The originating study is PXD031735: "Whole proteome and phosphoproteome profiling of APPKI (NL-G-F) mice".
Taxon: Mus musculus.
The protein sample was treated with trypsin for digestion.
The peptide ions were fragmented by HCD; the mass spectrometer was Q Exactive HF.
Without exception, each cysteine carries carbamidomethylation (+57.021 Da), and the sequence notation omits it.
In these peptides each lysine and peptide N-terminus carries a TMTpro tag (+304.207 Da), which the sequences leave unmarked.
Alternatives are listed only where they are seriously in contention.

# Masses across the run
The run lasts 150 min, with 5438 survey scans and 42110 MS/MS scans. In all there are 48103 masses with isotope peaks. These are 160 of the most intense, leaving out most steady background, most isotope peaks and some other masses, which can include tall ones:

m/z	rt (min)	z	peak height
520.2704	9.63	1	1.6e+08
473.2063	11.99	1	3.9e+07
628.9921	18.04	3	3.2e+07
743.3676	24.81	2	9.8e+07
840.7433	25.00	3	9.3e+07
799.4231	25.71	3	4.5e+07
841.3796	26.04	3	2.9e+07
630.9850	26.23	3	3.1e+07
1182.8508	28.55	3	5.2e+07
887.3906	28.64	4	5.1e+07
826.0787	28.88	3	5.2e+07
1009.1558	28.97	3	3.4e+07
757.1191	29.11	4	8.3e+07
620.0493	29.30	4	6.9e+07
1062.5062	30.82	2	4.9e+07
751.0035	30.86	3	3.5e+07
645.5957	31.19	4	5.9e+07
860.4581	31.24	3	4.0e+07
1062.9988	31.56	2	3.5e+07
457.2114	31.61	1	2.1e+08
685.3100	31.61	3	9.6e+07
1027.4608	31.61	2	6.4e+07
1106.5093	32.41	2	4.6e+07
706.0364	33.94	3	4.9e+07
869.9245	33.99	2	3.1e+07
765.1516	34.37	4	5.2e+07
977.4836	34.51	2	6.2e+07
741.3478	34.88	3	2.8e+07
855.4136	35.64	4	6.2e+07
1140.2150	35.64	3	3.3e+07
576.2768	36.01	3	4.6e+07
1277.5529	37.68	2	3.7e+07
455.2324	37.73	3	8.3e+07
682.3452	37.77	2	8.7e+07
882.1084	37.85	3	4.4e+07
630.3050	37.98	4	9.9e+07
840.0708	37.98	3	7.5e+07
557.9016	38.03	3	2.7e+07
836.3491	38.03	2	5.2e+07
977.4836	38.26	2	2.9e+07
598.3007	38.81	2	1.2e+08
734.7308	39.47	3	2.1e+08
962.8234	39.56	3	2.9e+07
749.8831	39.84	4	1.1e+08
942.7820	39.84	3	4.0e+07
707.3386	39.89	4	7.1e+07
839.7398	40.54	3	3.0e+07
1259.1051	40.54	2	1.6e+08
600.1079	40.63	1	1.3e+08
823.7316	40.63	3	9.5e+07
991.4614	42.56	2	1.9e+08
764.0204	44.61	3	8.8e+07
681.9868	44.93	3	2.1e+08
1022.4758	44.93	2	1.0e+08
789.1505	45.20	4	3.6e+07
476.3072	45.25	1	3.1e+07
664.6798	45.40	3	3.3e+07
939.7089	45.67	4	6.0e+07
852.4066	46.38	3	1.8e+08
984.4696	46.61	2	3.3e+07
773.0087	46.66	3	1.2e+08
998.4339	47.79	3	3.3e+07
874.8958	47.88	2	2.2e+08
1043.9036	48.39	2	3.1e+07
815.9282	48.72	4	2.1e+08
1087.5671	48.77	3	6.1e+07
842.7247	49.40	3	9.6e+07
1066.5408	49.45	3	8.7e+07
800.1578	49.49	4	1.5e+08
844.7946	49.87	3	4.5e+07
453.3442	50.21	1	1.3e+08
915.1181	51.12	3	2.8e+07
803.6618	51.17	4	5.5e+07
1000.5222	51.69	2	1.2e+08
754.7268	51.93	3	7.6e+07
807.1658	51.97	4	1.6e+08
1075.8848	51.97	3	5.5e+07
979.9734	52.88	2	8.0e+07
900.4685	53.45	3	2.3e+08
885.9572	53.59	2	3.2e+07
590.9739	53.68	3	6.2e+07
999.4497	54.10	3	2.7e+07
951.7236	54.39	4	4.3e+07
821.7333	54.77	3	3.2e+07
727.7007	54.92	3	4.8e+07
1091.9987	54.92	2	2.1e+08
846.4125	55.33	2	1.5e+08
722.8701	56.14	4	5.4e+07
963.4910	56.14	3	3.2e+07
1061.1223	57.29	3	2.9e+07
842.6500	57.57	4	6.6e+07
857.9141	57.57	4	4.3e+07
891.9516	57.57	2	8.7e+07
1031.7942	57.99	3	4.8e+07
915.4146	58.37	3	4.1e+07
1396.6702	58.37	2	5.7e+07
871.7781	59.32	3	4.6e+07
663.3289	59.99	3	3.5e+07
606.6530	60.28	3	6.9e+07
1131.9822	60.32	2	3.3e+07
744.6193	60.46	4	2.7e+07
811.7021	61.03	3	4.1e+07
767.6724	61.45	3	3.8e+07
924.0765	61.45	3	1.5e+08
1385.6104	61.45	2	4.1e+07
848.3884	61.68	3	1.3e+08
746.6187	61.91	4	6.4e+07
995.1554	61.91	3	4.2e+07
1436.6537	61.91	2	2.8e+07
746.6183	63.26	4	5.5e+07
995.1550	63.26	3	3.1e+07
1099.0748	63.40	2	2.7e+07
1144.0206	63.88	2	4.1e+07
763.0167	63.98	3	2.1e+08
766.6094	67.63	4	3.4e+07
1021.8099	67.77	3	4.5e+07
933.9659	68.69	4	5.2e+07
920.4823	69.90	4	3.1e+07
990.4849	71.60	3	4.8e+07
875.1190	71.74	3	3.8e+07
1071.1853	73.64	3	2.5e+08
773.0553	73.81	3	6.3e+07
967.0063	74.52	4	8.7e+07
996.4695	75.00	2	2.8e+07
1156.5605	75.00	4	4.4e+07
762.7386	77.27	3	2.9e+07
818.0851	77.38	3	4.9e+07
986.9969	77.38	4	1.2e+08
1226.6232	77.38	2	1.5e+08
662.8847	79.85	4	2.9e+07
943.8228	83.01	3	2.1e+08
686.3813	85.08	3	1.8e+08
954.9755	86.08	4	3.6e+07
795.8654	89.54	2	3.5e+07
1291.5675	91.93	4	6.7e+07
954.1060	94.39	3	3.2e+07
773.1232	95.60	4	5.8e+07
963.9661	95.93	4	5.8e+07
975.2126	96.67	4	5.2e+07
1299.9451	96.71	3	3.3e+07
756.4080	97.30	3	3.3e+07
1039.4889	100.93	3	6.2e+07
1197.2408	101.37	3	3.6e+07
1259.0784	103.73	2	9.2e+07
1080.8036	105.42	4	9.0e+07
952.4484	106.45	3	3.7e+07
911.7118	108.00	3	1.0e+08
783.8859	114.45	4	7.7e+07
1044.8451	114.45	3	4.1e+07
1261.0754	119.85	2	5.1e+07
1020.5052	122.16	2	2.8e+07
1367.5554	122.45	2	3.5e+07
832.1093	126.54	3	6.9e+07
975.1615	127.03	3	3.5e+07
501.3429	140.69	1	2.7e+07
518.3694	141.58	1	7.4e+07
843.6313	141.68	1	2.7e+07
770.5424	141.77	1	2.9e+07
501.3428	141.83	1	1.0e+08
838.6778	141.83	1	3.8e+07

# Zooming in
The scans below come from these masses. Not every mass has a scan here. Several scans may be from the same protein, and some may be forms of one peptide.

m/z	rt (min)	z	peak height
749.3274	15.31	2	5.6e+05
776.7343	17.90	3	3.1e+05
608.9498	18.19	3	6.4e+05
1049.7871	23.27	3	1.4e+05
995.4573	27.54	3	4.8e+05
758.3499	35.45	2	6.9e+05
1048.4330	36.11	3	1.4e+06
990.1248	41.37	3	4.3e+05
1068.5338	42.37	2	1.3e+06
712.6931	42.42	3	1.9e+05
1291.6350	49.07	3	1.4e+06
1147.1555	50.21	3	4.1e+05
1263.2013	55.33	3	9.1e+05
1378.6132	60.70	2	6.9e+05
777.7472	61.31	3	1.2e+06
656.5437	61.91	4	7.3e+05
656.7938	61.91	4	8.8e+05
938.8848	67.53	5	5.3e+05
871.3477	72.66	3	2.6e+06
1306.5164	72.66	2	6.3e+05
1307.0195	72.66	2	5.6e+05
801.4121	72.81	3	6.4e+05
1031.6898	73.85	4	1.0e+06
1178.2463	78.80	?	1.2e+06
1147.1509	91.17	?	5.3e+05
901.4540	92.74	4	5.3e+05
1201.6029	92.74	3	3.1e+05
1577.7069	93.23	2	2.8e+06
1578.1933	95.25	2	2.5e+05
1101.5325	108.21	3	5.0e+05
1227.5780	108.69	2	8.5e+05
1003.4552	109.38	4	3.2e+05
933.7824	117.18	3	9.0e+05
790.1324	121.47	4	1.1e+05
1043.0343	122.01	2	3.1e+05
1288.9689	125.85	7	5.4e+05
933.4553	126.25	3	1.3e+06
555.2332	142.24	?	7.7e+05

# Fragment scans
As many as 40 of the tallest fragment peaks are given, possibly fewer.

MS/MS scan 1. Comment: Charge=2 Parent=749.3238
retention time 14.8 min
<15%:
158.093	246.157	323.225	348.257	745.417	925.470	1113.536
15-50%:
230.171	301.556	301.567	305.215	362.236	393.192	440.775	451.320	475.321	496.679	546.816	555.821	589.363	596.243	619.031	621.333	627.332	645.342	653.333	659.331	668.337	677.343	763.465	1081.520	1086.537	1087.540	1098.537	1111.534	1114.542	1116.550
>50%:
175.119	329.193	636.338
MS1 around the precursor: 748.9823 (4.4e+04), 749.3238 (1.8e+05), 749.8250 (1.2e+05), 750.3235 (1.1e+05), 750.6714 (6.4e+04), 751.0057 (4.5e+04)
Likeliest peptide: GLNSS[Phospho]M[Oxidation]DM[Oxidation]AR (prob. 65%); alternatively GLNS[Phospho]SM[Oxidation]DM[Oxidation]AR (prob. 35%)
Fragment ions (first sequence): 329.193 y3-64, 175.119 y1, 589.363 b3, 362.236 b1, 393.192 y3, 475.321 b2, 305.215 whole tag, 158.093 y1-17, 246.157 y2, 745.417 b5-98

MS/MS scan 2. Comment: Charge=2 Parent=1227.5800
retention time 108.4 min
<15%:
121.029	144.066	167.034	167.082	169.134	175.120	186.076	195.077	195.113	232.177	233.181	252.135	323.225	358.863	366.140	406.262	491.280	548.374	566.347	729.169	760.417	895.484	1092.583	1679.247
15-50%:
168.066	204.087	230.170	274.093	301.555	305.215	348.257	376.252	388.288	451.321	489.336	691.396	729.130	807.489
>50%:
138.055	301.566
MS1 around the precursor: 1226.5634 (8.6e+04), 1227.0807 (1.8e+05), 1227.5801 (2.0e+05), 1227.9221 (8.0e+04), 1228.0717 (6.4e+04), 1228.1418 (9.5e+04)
Likeliest peptide: ALSDS[Phospho]YELS[Phospho]TDLQDK via the M+1 peak (prob. 25%); alternatively ALSDSY[Phospho]ELS[Phospho]TDLQDK via the M+1 peak (prob. 20%); alternatively ALSDS[Phospho]YELST[Phospho]DLQDK via the M+1 peak (prob. 15%); alternatively ALSDSY[Phospho]ELST[Phospho]DLQDK via the M+1 peak (prob. 15%)
Fragment ions (first sequence): 451.321 y1, 376.252 b1, 305.215 whole tag, 348.257 a1, 691.396 b4, 489.336 b2, 807.489 y4, 760.417 b5-98, 566.347 y2, 548.374 a3, 1092.583 y7-98

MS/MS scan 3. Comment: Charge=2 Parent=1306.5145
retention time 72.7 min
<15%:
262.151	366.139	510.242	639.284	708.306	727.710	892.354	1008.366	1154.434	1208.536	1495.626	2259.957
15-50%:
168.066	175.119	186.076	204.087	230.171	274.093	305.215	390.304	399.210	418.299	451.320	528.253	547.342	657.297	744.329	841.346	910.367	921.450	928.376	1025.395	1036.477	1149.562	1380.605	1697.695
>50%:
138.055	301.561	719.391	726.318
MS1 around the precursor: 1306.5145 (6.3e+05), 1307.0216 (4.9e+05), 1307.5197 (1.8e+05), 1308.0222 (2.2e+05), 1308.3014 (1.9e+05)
Likeliest peptide: LEGDSDDLLEDS[Phospho]DS[Phospho]EEHSR (prob. 99%)
Fragment ions: 726.318 y6-98, 719.391 b4, 418.299 b1, 399.210 y3, 1036.477 b7, 305.215 whole tag, 390.304 a1, 528.253 y4, 547.342 b2, 175.119 y1, 921.450 b6, 657.297 y5, 1149.562 b8, 841.346 y7-98, 262.151 y2, 510.242 y4-18, 639.284 y5-18

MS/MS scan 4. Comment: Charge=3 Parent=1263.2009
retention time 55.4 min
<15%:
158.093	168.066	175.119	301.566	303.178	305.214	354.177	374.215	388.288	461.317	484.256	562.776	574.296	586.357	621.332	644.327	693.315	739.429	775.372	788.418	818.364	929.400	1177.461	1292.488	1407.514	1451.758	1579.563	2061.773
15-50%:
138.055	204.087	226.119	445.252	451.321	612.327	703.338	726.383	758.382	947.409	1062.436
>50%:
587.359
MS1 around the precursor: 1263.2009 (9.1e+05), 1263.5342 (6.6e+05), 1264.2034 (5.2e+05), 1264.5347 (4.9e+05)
Likeliest peptide: RGS[Phospho]PGGVEM[Oxidation]NVELPQQEGDDDDDEDEEAAAGR (prob. 99%)
Fragment ions: 587.359 b3-98, 703.338 y7, 445.252 y5, 226.119 PQ internal, 947.409 y9, 758.382 b12-98^2, 1062.436 y10, 1292.488 y12, 1177.461 y11, 305.214 whole tag, 818.364 y8, 644.327 b10-98^2, 461.317 b1, 175.119 y1, 574.296 y6, 354.177 PQQ internal, 303.178 y3, 1579.563 y15, 2061.773 y19, 1407.514 y13, 693.315 b10^2, 374.215 y4, 929.400 y9-18, 562.776 b8^2, 158.093 y1-17

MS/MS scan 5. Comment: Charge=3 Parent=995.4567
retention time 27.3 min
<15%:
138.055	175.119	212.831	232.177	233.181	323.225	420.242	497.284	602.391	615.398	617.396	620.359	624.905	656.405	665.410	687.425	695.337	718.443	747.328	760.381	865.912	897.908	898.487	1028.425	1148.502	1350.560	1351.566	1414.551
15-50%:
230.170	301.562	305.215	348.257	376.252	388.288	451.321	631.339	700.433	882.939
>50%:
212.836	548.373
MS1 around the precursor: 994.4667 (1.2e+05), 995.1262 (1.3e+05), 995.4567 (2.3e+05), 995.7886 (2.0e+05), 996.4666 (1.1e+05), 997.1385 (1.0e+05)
Likeliest peptide: AM[Oxidation]GDEESGDSDGS[Phospho]PKTS[Phospho]PK via the M+1 peak (prob. 45%); alternatively AM[Oxidation]GDEES[Phospho]GDSDGSPKTS[Phospho]PK via the M+1 peak (prob. 25%); alternatively AM[Oxidation]GDEESGDS[Phospho]DGSPKTS[Phospho]PK via the M+1 peak (prob. 15%)
Fragment ions (first sequence): 548.373 y2, 305.215 whole tag, 451.321 y1, 631.339 b4-64, 376.252 b1, 348.257 a1, 1148.502 b9-64, 617.396 y3-98, 760.381 b5-64, 695.337 b4, 1351.566 b11-64+i, 1414.551 b11, 1350.560 b11-64, 718.443 y4-98

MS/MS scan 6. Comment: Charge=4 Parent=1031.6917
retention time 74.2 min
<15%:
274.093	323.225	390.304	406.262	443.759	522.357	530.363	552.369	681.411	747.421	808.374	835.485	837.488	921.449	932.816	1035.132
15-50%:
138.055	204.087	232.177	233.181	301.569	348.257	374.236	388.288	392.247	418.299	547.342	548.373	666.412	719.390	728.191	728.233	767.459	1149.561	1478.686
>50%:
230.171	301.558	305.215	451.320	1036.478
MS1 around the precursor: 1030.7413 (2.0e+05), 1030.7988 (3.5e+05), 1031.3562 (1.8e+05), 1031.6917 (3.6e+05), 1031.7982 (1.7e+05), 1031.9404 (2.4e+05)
Likeliest peptide: none found

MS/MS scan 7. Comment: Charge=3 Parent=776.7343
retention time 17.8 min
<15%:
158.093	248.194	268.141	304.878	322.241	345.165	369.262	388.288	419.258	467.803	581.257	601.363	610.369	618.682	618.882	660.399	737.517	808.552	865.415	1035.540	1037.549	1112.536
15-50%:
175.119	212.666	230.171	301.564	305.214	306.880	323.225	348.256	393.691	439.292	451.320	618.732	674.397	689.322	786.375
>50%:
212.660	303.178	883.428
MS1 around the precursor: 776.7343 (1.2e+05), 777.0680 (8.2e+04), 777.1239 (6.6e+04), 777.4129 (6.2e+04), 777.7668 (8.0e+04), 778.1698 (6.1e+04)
Likeliest peptide: KAS[Phospho]GPSTQPPPSSDGAR (prob. 98%)
Fragment ions: 303.178 y3, 883.428 y9, 175.119 y1, 786.375 y8, 439.292 b3-98^2, 689.322 y7, 305.214 whole tag, 674.397 b8-98^2, 393.691 y8^2, 610.369 b7-98^2, 737.517 b1, 369.262 b1^2, 865.415 y9-18, 467.803 b4-98^2, 581.257 PPPSSD internal, 345.165 y7^2, 1112.536 y11, 808.552 b2, 158.093 y1-17

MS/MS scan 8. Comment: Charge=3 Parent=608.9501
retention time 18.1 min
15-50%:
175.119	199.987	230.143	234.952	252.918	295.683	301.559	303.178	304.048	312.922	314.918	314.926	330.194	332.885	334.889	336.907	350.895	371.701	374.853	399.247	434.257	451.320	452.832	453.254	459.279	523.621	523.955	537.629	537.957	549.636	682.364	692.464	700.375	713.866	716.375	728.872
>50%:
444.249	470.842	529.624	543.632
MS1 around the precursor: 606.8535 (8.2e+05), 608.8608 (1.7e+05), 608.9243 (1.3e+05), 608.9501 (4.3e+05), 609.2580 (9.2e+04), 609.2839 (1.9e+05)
Likeliest peptide: ERS[Phospho]LDS[Phospho]VDRQR (prob. 99%)
Fragment ions: 444.249 b5-98^2, 175.119 y1, 303.178 y2, 434.257 b1, 230.143 y3^2, 330.194 b3-98^2, 459.279 y3, 295.683 b2^2, 371.701 y6-98^2

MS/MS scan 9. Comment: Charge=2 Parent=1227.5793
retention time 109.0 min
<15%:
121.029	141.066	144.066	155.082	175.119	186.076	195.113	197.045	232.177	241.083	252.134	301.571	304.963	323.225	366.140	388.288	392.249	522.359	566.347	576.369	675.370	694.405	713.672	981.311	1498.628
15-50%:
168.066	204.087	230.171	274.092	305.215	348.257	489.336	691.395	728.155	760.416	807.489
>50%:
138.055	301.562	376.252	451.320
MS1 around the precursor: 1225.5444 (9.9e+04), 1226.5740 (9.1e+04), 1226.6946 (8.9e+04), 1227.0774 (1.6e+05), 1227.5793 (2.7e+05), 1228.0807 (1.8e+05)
Likeliest peptide: ALSDS[Phospho]Y[Phospho]ELSTDLQDK via the M+1 peak (prob. 35%); alternatively ALSDS[Phospho]YELS[Phospho]TDLQDK via the M+1 peak (prob. 25%); alternatively ALSDS[Phospho]YELST[Phospho]DLQDK via the M+1 peak (prob. 15%); alternatively ALSDSY[Phospho]ELS[Phospho]TDLQDK via the M+1 peak (prob. 10%)
Fragment ions (first sequence): 451.320 y1, 376.252 b1, 305.215 whole tag, 348.257 a1, 760.416 b5-98, 807.489 y4, 489.336 b2, 691.395 b4, 576.369 b3, 566.347 y2, 694.405 y3

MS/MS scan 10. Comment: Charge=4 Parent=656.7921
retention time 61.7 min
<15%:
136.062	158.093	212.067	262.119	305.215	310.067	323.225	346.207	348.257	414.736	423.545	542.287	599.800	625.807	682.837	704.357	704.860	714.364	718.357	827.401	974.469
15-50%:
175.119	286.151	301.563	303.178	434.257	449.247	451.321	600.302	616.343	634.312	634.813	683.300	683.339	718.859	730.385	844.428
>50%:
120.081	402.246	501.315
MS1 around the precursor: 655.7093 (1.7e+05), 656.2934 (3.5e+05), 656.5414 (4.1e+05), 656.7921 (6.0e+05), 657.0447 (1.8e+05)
Likeliest peptide: ETRHS[Phospho]WDS[Phospho]PAFNNDVVQR via the M+2 peak (prob. 95%)
Fragment ions: 120.081 imm F, 501.315 y4, 402.246 y3, 175.119 y1, 616.343 y5, 844.428 y7, 303.178 y2, 683.300 b8-98^2, 286.151 y2-17, 449.247 b5-98^2, 434.257 b1, 730.385 y6, 600.302 b7-98^2+i, 599.800 b7-98^2, 827.401 y7-17, 262.119 FN internal, 305.215 whole tag, 158.093 y1-17, 346.207 b3^2, 414.736 b4^2, 974.469 y8-17, 542.287 b6-98^2

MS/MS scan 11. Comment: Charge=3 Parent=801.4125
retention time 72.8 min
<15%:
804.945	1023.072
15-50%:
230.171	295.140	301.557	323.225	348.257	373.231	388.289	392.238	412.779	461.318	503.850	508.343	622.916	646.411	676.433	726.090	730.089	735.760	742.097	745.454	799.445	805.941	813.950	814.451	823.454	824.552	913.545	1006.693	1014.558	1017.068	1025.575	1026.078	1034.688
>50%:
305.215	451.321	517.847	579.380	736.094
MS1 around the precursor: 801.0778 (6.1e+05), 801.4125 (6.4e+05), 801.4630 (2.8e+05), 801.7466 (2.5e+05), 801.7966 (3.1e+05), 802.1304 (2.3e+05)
Likeliest peptide: unassigned

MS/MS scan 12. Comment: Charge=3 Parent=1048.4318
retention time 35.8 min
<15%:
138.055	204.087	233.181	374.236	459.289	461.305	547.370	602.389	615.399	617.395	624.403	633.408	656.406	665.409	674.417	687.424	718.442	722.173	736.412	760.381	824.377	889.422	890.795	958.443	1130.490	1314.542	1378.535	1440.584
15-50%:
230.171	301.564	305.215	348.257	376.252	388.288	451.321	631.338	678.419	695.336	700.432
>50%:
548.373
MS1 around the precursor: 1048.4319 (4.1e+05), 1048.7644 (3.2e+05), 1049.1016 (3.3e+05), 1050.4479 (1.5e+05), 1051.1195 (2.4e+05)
Likeliest peptide: AM[Oxidation]GDEES[Phospho]GDS[Phospho]DGS[Phospho]PKTS[Phospho]PK (prob. 90%)
Fragment ions: 548.373 y2, 376.252 b1, 631.338 b4-64, 305.215 whole tag, 451.321 y1, 348.257 a1, 695.336 b4, 760.381 b5-64, 718.442 y4-98, 617.395 y3-98, 624.403 y6-98^2, 736.412 y8-98^2, 824.377 b5, 889.422 b6-64, 459.289 b2-64

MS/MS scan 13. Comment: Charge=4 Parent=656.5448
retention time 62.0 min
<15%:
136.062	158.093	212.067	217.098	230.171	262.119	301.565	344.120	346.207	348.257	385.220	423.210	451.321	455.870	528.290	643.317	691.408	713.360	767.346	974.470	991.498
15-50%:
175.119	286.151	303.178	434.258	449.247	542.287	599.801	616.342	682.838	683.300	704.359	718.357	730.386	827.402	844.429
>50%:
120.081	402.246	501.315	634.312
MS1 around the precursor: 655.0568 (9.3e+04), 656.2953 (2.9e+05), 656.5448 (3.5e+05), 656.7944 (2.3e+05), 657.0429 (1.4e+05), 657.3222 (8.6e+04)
Likeliest peptide: ETRHS[Phospho]WDS[Phospho]PAFNNDVVQR via the M+1 peak (prob. 95%)
Fragment ions: 120.081 imm F, 501.315 y4, 402.246 y3, 175.119 y1, 616.342 y5, 683.300 b8-98^2, 303.178 y2, 844.429 y7, 434.258 b1, 730.386 y6, 449.247 b5-98^2, 286.151 y2-17, 599.801 b7-98^2, 827.402 y7-17, 542.287 b6-98^2, 385.220 y3-17, 713.360 y6-17, 991.498 y8, 262.119 FN internal, 691.408 b3, 346.207 b3^2, 974.470 y8-17, 767.346 b10-98^2, 158.093 y1-17, 344.120 NND internal

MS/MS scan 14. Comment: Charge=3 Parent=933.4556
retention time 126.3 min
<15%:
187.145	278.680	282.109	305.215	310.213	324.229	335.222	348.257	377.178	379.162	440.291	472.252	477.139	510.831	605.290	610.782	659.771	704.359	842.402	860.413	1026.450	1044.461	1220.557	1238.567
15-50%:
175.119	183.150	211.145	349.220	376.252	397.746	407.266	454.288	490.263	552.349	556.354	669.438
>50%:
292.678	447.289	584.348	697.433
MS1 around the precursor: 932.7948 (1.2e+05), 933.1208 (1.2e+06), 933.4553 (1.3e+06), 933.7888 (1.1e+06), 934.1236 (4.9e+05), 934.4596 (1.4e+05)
Likeliest peptide: AAHLPLLT[Phospho]IEPPSDS[Phospho]SVDLSDR via the M+1 peak (prob. 50%); alternatively AAHLPLLT[Phospho]IEPPSDSS[Phospho]VDLSDR via the M+1 peak (prob. 40%); alternatively AAHLPLLT[Phospho]IEPPS[Phospho]DSSVDLSDR via the M+1 peak (prob. 5%)
Fragment ions (first sequence): 584.348 b3, 697.433 b4, 292.678 b3^2, 447.289 b2, 349.220 b4^2, 183.150 LP-28 internal, 211.145 LP internal, 376.252 b1, 552.349 b8-98^2, 556.354 a3, 454.288 b6^2, 490.263 y4, 175.119 y1, 397.746 b5^2, 669.438 a4, 324.229 LPL internal, 860.413 y8-98, 605.290 y5, 348.257 a1, 377.178 y3, 510.831 b7^2, 305.215 whole tag, 704.359 y6, 472.252 y4-18

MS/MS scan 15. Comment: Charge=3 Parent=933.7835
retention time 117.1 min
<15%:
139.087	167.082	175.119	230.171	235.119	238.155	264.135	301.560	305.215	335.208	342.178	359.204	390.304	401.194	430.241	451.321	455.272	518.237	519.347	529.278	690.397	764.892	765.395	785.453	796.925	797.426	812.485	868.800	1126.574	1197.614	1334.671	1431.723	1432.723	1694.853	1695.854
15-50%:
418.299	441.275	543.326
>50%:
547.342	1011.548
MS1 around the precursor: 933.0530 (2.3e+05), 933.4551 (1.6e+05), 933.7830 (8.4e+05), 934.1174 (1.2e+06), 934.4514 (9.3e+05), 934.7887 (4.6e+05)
Likeliest peptide: LEPVS[Phospho]PPS[Phospho]PPHADPELELAPSR (prob. 99%)
Fragment ions: 1011.548 y9, 547.342 b2, 418.299 b1, 543.326 y5, 812.485 b5-98, 390.304 a1, 785.453 y7, 305.215 whole tag, 359.204 y3, 342.178 y3-17, 518.237 PPHAD internal, 1432.723 y13+i, 1126.574 y10, 1431.723 y13, 1695.854 y16-98+i, 430.241 y4, 519.347 a2, 175.119 y1, 235.119 PH internal, 765.395 y14^2+i, 1694.853 y16-98, 1334.671 y12, 1197.614 y11, 764.892 y14^2

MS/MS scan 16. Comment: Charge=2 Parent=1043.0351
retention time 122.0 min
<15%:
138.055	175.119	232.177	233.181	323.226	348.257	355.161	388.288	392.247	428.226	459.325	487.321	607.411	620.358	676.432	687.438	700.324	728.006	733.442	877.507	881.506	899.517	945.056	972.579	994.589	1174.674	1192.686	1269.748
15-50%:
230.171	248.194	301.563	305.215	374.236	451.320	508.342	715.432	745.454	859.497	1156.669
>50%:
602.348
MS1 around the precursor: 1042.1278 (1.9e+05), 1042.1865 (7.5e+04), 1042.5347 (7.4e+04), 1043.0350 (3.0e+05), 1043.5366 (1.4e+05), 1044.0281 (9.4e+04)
Likeliest peptide: S[Phospho]LDLPSIGGSS[Phospho]VGK (prob. 85%); alternatively S[Phospho]LDLPSIGGS[Phospho]SVGK (prob. 15%)
Fragment ions (first sequence): 602.348 b3-98, 715.432 b4-98, 508.342 y2, 451.320 y1, 305.215 whole tag, 487.321 b2-98, 607.411 y3, 877.507 y7-98, 899.517 b6-98, 676.432 y4-98, 700.324 b3, 1174.674 y10-98

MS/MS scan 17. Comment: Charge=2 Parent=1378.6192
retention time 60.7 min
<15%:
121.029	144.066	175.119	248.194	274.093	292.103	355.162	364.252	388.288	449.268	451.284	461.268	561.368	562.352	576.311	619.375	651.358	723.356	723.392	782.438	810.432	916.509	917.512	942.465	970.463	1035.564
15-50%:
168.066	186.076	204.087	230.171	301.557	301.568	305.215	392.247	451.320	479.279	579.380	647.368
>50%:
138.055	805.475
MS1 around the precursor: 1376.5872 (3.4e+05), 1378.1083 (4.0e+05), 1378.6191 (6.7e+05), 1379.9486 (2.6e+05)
Likeliest peptide: SSPAYCT[Phospho]SSS[Phospho]DITEPEQK via the M+1 peak (prob. 20%); alternatively SSPAYCT[Phospho]S[Phospho]SSDITEPEQK via the M+1 peak (prob. 15%); alternatively SSPAYCTS[Phospho]SS[Phospho]DITEPEQK via the M+1 peak (prob. 15%); alternatively SSPAYCT[Phospho]SS[Phospho]SDITEPEQK via the M+1 peak (prob. 15%)
Fragment ions (first sequence): 805.475 y4, 451.320 y1, 392.247 b1, 479.279 b2, 305.215 whole tag, 647.368 b4, 579.380 y2, 810.432 b5, 782.438 a5, 451.284 a2, 562.352 y2-17, 619.375 a4, 970.463 b6, 461.268 b2-18, 364.252 a1, 1035.564 y6, 942.465 a6, 561.368 y2-18, 355.162 PEQ internal, 917.512 y5-18+i, 916.509 y5-18

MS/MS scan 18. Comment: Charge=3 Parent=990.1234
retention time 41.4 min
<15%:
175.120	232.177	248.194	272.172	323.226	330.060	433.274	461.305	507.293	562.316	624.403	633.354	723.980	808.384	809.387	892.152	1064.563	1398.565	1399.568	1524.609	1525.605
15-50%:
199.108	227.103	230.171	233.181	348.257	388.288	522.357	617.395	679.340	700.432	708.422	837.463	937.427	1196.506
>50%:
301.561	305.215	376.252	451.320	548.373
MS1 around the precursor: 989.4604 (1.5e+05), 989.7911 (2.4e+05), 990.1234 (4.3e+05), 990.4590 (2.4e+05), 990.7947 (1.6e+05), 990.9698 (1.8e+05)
Likeliest peptide: AMGDEESGDSDGS[Phospho]PKTS[Phospho]PK via the M+1 peak (prob. 85%); alternatively AMGDEESGDS[Phospho]DGSPKTS[Phospho]PK via the M+1 peak (prob. 5%)
Fragment ions (first sequence): 548.373 y2, 451.320 y1, 305.215 whole tag, 376.252 b1, 348.257 a1, 679.340 b4, 1196.506 b9, 617.395 y3-98, 937.427 b6, 809.387 b5+i, 507.293 b2, 1399.568 b11+i, 1525.605 b13-98+i, 808.384 b5, 624.403 y6-98^2, 1524.609 b13-98, 1398.565 b11

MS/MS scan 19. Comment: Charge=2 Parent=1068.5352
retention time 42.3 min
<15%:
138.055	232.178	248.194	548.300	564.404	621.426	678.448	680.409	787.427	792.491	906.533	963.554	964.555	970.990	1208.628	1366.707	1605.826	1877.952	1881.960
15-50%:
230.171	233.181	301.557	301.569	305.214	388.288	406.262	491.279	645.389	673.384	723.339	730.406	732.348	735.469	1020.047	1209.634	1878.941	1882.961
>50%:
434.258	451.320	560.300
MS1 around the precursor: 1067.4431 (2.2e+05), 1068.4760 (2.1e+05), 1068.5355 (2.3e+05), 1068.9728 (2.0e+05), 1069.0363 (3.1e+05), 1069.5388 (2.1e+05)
Likeliest peptide: EGS[Phospho]IGGSGGSGGGGGGGLK (prob. 99%)
Fragment ions: 451.320 y1, 560.300 b3-98, 434.258 b1, 305.214 whole tag, 673.384 b4-98, 491.279 b2, 406.262 a1, 735.469 y5, 730.406 b5-98, 678.448 y4, 787.427 b6-98, 964.555 y9+i, 906.533 y8, 792.491 y6, 564.404 y2, 621.426 y3, 963.554 y9

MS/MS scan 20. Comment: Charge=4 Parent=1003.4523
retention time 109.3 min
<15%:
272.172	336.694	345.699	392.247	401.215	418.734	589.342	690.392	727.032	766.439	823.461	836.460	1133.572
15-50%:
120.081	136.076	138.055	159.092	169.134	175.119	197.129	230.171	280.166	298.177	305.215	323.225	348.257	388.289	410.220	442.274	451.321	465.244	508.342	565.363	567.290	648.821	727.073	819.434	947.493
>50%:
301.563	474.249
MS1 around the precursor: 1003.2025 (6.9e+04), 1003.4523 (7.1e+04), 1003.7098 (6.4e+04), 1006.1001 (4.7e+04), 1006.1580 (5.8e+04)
Likeliest peptide: HFTEQWYPVTLPTGS[Phospho]GGSGGM[Oxidation]GS[Phospho]GGGGGSGGGSGGK via the M+1 peak (prob. 5%); alternatively HFTEQWYPVTLPTGSGGS[Phospho]GGM[Oxidation]GS[Phospho]GGGGGSGGGSGGK via the M+1 peak (prob. 5%); alternatively HFTEQWYPVTLPTGS[Phospho]GGS[Phospho]GGM[Oxidation]GSGGGGGSGGGSGGK via the M+1 peak (prob. 5%); alternatively HFTEQWYPVT[Phospho]LPTGSGGSGGM[Oxidation]GS[Phospho]GGGGGSGGGSGGK via the M+1 peak (prob. 5%)
Fragment ions (first sequence): 474.249 b5^2, 442.274 b1, 451.321 y1, 159.092 imm W, 947.493 b5, 567.290 b6^2, 508.342 y2, 280.166 PVT-18 internal, 305.215 whole tag, 298.177 PVT internal, 819.434 b4, 565.363 y3, 465.244 b5-18^2, 169.134 PV-28 internal, 136.076 imm Y, 410.220 b4^2, 197.129 PV internal, 120.081 imm F, 648.821 b7^2, 823.461 y7, 589.342 b2, 401.215 b4-18^2, 336.694 b3-18^2, 345.699 b3^2, 766.439 y6, 1133.572 b6, 690.392 b3

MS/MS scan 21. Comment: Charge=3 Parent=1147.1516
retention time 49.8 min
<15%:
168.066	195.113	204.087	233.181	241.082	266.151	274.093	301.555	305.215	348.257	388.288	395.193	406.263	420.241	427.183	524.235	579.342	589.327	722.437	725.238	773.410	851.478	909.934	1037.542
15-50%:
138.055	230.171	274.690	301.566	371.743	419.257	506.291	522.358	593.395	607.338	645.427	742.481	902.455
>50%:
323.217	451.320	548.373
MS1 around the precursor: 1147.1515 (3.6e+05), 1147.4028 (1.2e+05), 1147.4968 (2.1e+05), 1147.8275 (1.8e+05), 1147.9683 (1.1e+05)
Likeliest peptide: NSTPS[Phospho]EPDS[Phospho]GQGPPAEEEEGEEEAAK (prob. 85%)
Fragment ions: 451.320 y1, 522.358 y2, 607.338 b3, 593.395 y3, 506.291 b2, 419.257 b1, 902.455 b6-98, 305.215 whole tag, 579.342 a3, 722.437 y4, 589.327 b3-18, 395.193 PPAE internal, 1037.542 y7, 909.934 y14^2, 851.478 y5, 524.235 PPAEE internal, 266.151 PPA internal, 773.410 b5-98, 427.183 PAEE internal

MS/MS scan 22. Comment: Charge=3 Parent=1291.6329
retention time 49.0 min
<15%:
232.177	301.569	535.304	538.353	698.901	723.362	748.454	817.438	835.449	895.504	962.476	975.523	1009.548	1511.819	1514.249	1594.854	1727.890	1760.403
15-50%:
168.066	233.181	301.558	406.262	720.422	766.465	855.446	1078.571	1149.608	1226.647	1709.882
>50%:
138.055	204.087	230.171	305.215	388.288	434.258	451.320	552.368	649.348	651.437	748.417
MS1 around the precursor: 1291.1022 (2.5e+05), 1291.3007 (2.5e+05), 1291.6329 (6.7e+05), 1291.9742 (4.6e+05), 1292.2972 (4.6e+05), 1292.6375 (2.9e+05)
Likeliest peptide: ETNVSKEDT[Phospho]DQEEKAS[Phospho]NEDVTK (prob. 99%)
Fragment ions: 451.320 y1, 651.437 y3, 305.215 whole tag, 552.368 y2, 434.258 b1, 649.348 b3, 748.417 b4, 1078.571 y7-98, 766.465 y4, 1149.608 y8-98, 720.422 a4, 1709.882 b10-98, 855.446 b10-98^2, 406.262 a1, 748.454 y4-18, 1594.854 b9-98, 1511.819 b8, 1009.548 y6, 835.449 b5, 535.304 b2, 1514.249 y18-98^2, 817.438 b5-18, 895.504 y5, 698.901 b7^2

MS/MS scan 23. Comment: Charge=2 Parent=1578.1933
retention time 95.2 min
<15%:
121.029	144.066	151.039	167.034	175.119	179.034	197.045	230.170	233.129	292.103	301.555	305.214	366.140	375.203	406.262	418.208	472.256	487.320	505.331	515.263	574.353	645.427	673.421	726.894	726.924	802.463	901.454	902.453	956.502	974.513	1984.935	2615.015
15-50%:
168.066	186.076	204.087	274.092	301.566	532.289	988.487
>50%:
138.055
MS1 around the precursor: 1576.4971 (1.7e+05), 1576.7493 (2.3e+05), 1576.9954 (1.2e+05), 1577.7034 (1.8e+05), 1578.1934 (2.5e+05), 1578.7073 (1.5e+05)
Likeliest peptide: TVS[Phospho]VEGDAPGSDLS[Phospho]TAVDSPGSQPPYR via the M+2 peak (prob. 35%); alternatively TVS[Phospho]VEGDAPGS[Phospho]DLSTAVDSPGSQPPYR via the M+2 peak (prob. 30%); alternatively TVS[Phospho]VEGDAPGSDLST[Phospho]AVDSPGSQPPYR via the M+2 peak (prob. 25%)
Fragment ions (first sequence): 532.289 y4, 988.487 y9, 974.513 b7-98, 406.262 b1, 574.353 b3-98, 366.140 VS[Phospho]V internal, 515.263 y4-17, 175.119 y1, 673.421 b4-98, 505.331 b2, 802.463 b5-98, 902.453 y8+i, 418.208 y3-17, 901.454 y8, 305.214 whole tag, 487.320 b2-18

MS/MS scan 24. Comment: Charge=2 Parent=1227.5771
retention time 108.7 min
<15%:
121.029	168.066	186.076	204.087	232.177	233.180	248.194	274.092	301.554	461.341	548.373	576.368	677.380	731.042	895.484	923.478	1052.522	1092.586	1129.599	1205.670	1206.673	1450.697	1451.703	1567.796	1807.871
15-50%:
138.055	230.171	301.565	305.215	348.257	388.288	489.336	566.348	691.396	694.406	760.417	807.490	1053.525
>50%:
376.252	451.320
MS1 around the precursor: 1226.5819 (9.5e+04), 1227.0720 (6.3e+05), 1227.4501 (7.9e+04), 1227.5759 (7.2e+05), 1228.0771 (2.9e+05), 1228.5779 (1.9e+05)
Likeliest peptide: ALSDS[Phospho]YELS[Phospho]TDLQDK via the M+1 peak (prob. 60%); alternatively ALSDS[Phospho]YELST[Phospho]DLQDK via the M+1 peak (prob. 40%)
Fragment ions (first sequence): 451.320 y1, 376.252 b1, 305.215 whole tag, 489.336 b2, 348.257 a1, 691.396 b4, 566.348 y2, 760.417 b5-98, 807.490 y4, 1053.525 b7-98+i, 694.406 y3, 1052.522 b7-98, 576.368 b3, 923.478 b6-98, 677.380 y3-17, 1206.673 y8-98+i, 1205.670 y8-98, 1092.586 y7-98, 461.341 a2, 548.373 a3

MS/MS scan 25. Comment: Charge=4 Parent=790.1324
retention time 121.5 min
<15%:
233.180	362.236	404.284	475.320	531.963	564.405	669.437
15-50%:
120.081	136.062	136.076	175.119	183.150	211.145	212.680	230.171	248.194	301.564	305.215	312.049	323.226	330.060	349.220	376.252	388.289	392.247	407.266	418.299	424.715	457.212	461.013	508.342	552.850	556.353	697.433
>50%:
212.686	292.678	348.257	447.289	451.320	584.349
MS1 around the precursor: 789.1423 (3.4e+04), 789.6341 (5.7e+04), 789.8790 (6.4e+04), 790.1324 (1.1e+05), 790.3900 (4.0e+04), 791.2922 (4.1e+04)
Likeliest peptide: AAHLPLLT[Phospho]IEPPS[Phospho]DSSVDLSDRSDR via the M+2 peak (prob. 20%); alternatively AAHLPLLT[Phospho]IEPPSDS[Phospho]SVDLSDRSDR via the M+2 peak (prob. 20%); alternatively AAHLPLLT[Phospho]IEPPSDSS[Phospho]VDLSDRSDR via the M+2 peak (prob. 15%); alternatively AAHLPLLTIEPPS[Phospho]DS[Phospho]SVDLSDRSDR via the M+2 peak (prob. 5%)
Fragment ions (first sequence): 348.257 a1, 447.289 b2, 584.349 b3, 292.678 b3^2, 697.433 b4, 305.215 whole tag, 175.119 y1, 349.220 b4^2, 376.252 b1, 556.353 a3, 424.715 y7^2, 669.437 a4

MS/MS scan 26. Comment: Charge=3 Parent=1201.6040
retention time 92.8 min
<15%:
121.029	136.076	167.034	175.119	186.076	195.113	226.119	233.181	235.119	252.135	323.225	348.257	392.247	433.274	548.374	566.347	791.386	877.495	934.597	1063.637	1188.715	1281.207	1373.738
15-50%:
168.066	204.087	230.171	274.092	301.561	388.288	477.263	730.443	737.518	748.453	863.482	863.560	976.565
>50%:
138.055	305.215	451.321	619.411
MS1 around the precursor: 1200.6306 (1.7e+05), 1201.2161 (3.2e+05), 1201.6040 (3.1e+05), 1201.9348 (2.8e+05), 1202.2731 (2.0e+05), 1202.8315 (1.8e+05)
Likeliest peptide: KGS[Phospho]AEGS[Phospho]S[Phospho]DEEGKLVIDEPAK (prob. 95%)
Fragment ions: 451.321 y1, 619.411 y3, 305.215 whole tag, 730.443 y4-18, 737.518 b1, 748.453 y4, 863.482 y5, 863.560 b3-98, 976.565 y6, 1063.637 b5-98, 934.597 b4-98, 1188.715 y8

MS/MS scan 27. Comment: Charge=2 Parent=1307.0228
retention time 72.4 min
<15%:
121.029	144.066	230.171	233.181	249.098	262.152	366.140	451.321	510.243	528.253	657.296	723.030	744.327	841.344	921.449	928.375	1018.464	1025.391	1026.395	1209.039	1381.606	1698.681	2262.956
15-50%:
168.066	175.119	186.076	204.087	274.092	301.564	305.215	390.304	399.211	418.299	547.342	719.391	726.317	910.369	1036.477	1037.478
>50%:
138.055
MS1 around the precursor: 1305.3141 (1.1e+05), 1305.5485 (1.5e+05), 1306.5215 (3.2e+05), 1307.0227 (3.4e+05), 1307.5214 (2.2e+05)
Likeliest peptide: LEGDSDDLLEDS[Phospho]DS[Phospho]EEHSR via the M+1 peak (prob. 90%); alternatively LEGDS[Phospho]DDLLEDSDS[Phospho]EEHSR via the M+1 peak (prob. 5%)
Fragment ions (first sequence): 418.299 b1, 726.317 y6-98, 399.211 y3, 547.342 b2, 305.215 whole tag, 719.391 b4, 175.119 y1, 390.304 a1, 1036.477 b7, 1037.478 b7+i, 528.253 y4, 657.296 y5, 262.152 y2, 510.243 y4-18, 1018.464 b7-18, 841.344 y7-98, 921.449 b6

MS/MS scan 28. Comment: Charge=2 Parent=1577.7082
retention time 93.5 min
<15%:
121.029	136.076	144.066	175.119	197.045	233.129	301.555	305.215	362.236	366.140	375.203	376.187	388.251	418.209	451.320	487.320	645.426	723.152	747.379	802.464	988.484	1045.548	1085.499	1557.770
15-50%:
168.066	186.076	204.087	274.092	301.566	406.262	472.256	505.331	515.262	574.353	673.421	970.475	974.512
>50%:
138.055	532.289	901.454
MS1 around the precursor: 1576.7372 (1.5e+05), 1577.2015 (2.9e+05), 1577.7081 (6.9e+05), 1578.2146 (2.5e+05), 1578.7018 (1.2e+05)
Likeliest peptide: TVS[Phospho]VEGDAPGSDLSTAVDS[Phospho]PGSQPPYR via the M+1 peak (prob. 90%)
Fragment ions: 532.289 y4, 901.454 y8, 974.512 b7-98, 406.262 b1, 574.353 b3-98, 515.262 y4-17, 505.331 b2, 970.475 y9-98, 673.421 b4-98, 175.119 y1, 802.464 b5-98, 305.215 whole tag, 1045.548 b8-98, 418.209 y3-17, 366.140 VS[Phospho]V internal, 136.076 imm Y, 747.379 y6, 1085.499 y10-98, 487.320 b2-18

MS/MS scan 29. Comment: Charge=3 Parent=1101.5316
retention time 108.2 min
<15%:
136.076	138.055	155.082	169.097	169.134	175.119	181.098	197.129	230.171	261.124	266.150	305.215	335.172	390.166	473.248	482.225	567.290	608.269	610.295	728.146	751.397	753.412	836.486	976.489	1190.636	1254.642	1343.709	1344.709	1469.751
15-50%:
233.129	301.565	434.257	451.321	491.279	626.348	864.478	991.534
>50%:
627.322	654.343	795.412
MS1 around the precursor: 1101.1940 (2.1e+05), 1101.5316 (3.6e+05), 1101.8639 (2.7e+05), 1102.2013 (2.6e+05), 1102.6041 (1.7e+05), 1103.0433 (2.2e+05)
Likeliest peptide: EGYPLPYEPPATDGS[Phospho]PGPTPVPAPGPGSGR via the M+1 peak (prob. 55%); alternatively EGYPLPY[Phospho]EPPATDGSPGPTPVPAPGPGSGR via the M+1 peak (prob. 25%)
Fragment ions (first sequence): 795.412 y9, 627.322 y7, 654.343 b3, 864.478 b5, 626.348 a3, 991.534 y11, 233.129 YP-28 internal, 491.279 b2, 434.257 b1, 261.124 YP internal, 836.486 a5, 482.225 PPATD internal, 473.248 y5, 305.215 whole tag, 390.166 PYE internal, 1344.709 y15+i, 751.397 b4, 175.119 y1, 155.082 PG internal, 1343.709 y15, 169.134 PV-28 internal, 197.129 PV internal, 1469.751 y17-98, 136.076 imm Y, 169.097 PA internal, 266.150 PPA internal, 610.295 y7-17

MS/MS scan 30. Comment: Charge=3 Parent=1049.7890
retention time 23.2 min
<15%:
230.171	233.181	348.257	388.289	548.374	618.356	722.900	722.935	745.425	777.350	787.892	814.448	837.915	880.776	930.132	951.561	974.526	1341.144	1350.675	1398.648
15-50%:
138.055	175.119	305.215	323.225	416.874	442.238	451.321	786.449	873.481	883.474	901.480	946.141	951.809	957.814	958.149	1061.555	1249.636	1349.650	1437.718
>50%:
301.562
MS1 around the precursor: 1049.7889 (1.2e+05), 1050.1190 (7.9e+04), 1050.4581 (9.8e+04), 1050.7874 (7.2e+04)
Likeliest peptide: GASRS[Phospho]S[Phospho]S[Phospho]PGAGGGHSTSTSTSPATTLQR (prob. 50%); alternatively GAS[Phospho]RSS[Phospho]S[Phospho]PGAGGGHSTSTSTSPATTLQR (prob. 25%); alternatively GAS[Phospho]RS[Phospho]SS[Phospho]PGAGGGHSTSTSTSPATTLQR (prob. 10%)
Fragment ions (first sequence): 786.449 y7, 873.481 y8, 1061.555 y10, 1437.718 y14, 305.215 whole tag, 175.119 y1, 1249.636 y12, 787.892 y15^2, 1350.675 y13, 974.526 y9, 745.425 b5-98, 618.356 y5

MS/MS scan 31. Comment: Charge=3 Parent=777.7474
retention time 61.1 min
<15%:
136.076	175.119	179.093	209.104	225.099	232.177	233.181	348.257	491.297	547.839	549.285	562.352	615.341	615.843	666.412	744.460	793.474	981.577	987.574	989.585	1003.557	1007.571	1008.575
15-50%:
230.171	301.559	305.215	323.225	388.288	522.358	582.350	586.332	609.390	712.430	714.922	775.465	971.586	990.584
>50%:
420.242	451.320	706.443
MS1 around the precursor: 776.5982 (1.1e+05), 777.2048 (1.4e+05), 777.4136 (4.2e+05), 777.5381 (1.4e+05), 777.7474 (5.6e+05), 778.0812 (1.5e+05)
Likeliest peptide: VGTLS[Phospho]ETHERIGTDK (prob. 35%)
Fragment ions: 451.320 y1, 305.215 whole tag, 744.460 b5-98, 562.352 b3

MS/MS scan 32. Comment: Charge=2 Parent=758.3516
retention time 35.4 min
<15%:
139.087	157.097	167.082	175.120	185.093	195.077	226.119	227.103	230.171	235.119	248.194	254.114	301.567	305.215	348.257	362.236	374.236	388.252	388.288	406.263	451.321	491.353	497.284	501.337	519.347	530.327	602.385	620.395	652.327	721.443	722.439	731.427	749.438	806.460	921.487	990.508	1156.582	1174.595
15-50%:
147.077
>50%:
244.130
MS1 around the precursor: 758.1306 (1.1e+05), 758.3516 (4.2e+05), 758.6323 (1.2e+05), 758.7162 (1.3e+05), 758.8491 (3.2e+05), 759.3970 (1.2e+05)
Likeliest peptide: TLTEGDS[Phospho]PSPQ (prob. 75%); alternatively TLTEGDSPS[Phospho]PQ (prob. 25%)
Fragment ions (first sequence): 244.130 y2, 147.077 y1, 227.103 y2-17, 406.263 b1, 519.347 b2, 749.438 b4, 620.395 b3, 806.460 b5, 305.215 whole tag, 167.082 PS-18 internal, 990.508 b7-98, 921.487 b6, 602.385 b3-18, 226.119 y2-18, 721.443 a4, 157.097 PS-28 internal, 501.337 b2-18, 491.353 a2, 731.427 b4-18, 185.093 PS internal, 1174.595 b9-98

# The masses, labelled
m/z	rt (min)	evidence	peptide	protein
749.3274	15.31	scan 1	GLNSS[Phospho]M[Oxidation]DM[Oxidation]AR (site uncertain)	Syngap1
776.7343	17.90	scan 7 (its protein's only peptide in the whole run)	KAS[Phospho]GPSTQPPPSSDGAR	Plpp7 (rests on one peptide)
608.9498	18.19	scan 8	ERS[Phospho]LDS[Phospho]VDRQR	Dlgap3
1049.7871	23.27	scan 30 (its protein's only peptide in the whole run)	GASRS[Phospho]S[Phospho]S[Phospho]PGAGGGHSTSTSTSPATTLQR (site uncertain)	Iqsec2 (rests on one peptide)
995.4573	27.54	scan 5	AM[Oxidation]GDEESGDSDGS[Phospho]PKTS[Phospho]PK via the M+1 peak (site uncertain)	Dlgap3
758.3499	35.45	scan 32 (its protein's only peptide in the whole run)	TLTEGDS[Phospho]PSPQ (site uncertain)	Cyb561 (rests on one peptide)
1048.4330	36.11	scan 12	AM[Oxidation]GDEES[Phospho]GDS[Phospho]DGS[Phospho]PKTS[Phospho]PK	Dlgap3
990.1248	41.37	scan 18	AMGDEESGDSDGS[Phospho]PKTS[Phospho]PK via the M+1 peak (site uncertain)	Dlgap3
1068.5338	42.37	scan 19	EGS[Phospho]IGGSGGSGGGGGGGLK	Syngap1
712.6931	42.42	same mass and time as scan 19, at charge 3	EGS[Phospho]IGGSGGSGGGGGGGLK	Syngap1
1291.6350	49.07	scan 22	ETNVSKEDT[Phospho]DQEEKAS[Phospho]NEDVTK	Psip1
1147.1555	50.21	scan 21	NSTPS[Phospho]EPDS[Phospho]GQGPPAEEEEGEEEAAK	Hdgf
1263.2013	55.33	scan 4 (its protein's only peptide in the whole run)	RGS[Phospho]PGGVEM[Oxidation]NVELPQQEGDDDDDEDEEAAAGR	Borcs6 (rests on one peptide)
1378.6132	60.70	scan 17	SSPAYCT[Phospho]SSS[Phospho]DITEPEQK via the M+1 peak (only a guess)	Syngap1, if the peptide is right
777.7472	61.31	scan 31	VGTLS[Phospho]ETHERIGTDK (only a guess)	-
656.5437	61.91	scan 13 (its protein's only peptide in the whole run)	ETRHS[Phospho]WDS[Phospho]PAFNNDVVQR via the M+1 peak	Iqsec2 (rests on one peptide)
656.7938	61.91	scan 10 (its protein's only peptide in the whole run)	ETRHS[Phospho]WDS[Phospho]PAFNNDVVQR via the M+2 peak	Iqsec2 (rests on one peptide)
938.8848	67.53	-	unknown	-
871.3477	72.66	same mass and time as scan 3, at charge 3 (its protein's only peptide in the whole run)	LEGDSDDLLEDS[Phospho]DS[Phospho]EEHSR	Birc6 (rests on one peptide)
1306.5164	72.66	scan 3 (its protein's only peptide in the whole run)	LEGDSDDLLEDS[Phospho]DS[Phospho]EEHSR	Birc6 (rests on one peptide)
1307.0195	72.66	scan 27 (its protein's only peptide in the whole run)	LEGDSDDLLEDS[Phospho]DS[Phospho]EEHSR via the M+1 peak (site uncertain)	Birc6 (rests on one peptide)
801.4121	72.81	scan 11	unknown	-
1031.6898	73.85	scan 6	unknown	-
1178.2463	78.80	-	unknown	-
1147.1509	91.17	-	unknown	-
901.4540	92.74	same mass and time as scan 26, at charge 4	KGS[Phospho]AEGS[Phospho]S[Phospho]DEEGKLVIDEPAK	Hdgf
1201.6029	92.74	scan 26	KGS[Phospho]AEGS[Phospho]S[Phospho]DEEGKLVIDEPAK	Hdgf
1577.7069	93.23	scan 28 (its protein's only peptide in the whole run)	TVS[Phospho]VEGDAPGSDLSTAVDS[Phospho]PGSQPPYR via the M+1 peak	a variant or close relative of Iqsec2 (rests on one peptide)
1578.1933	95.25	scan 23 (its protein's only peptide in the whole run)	TVS[Phospho]VEGDAPGSDLS[Phospho]TAVDSPGSQPPYR via the M+2 peak (site uncertain)	a variant or close relative of Iqsec2 (rests on one peptide)
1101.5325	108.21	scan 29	EGYPLPYEPPATDGS[Phospho]PGPTPVPAPGPGSGR via the M+1 peak (site uncertain)	Dlgap3
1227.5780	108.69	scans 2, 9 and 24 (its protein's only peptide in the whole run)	ALSDS[Phospho]YELS[Phospho]TDLQDK via the M+1 peak (site uncertain)	Iqsec2 (rests on one peptide)
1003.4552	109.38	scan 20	HFTEQWYPVTLPTGS[Phospho]GGSGGM[Oxidation]GS[Phospho]GGGGGSGGGSGGK via the M+1 peak (only a guess)	Syngap1, if the peptide is right
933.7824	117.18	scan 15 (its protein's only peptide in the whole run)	LEPVS[Phospho]PPS[Phospho]PPHADPELELAPSR	Ncor2 (rests on one peptide)
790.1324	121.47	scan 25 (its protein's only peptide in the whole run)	AAHLPLLT[Phospho]IEPPS[Phospho]DSSVDLSDRSDR via the M+2 peak (only a guess)	Iqsec2, if the peptide is right (rests on one peptide)
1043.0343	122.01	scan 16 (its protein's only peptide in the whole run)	S[Phospho]LDLPSIGGSS[Phospho]VGK (site uncertain)	Synrg (rests on one peptide)
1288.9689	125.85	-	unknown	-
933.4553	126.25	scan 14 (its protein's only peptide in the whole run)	AAHLPLLT[Phospho]IEPPSDS[Phospho]SVDLSDR via the M+1 peak (site uncertain)	Iqsec2 (rests on one peptide)
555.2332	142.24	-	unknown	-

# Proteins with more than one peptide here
- Scans 1 and 19: 2 peptides of Ras/Rap GTPase-activating protein SynGAP (Syngap1, F6SEU4). These scans cover residues 776-785 and 1109-1127 of its 1340 residues. Scans 17 and 20 may belong here too.
- Scans 5, 8, 12, 18 and 29: 3 peptides of Disks large-associated protein 3 (Dlgap3, Q6PFD5). These scans cover residues 398-416, 739-768 and 928-938 of its 977 residues.
- Scans 9, 10, 13, 14, 23, 24, 28 and 30: 5 peptides of IQ motif and SEC7 domain-containing protein 2 (Iqsec2, Q5DU25) or of its close relatives. Scans 2 and 25 may belong here too.
- Scans 21 and 26: 2 peptides of Hepatoma-derived growth factor (Hdgf, P51859). These scans cover residues 126-146 and 198-223 of its 237 residues.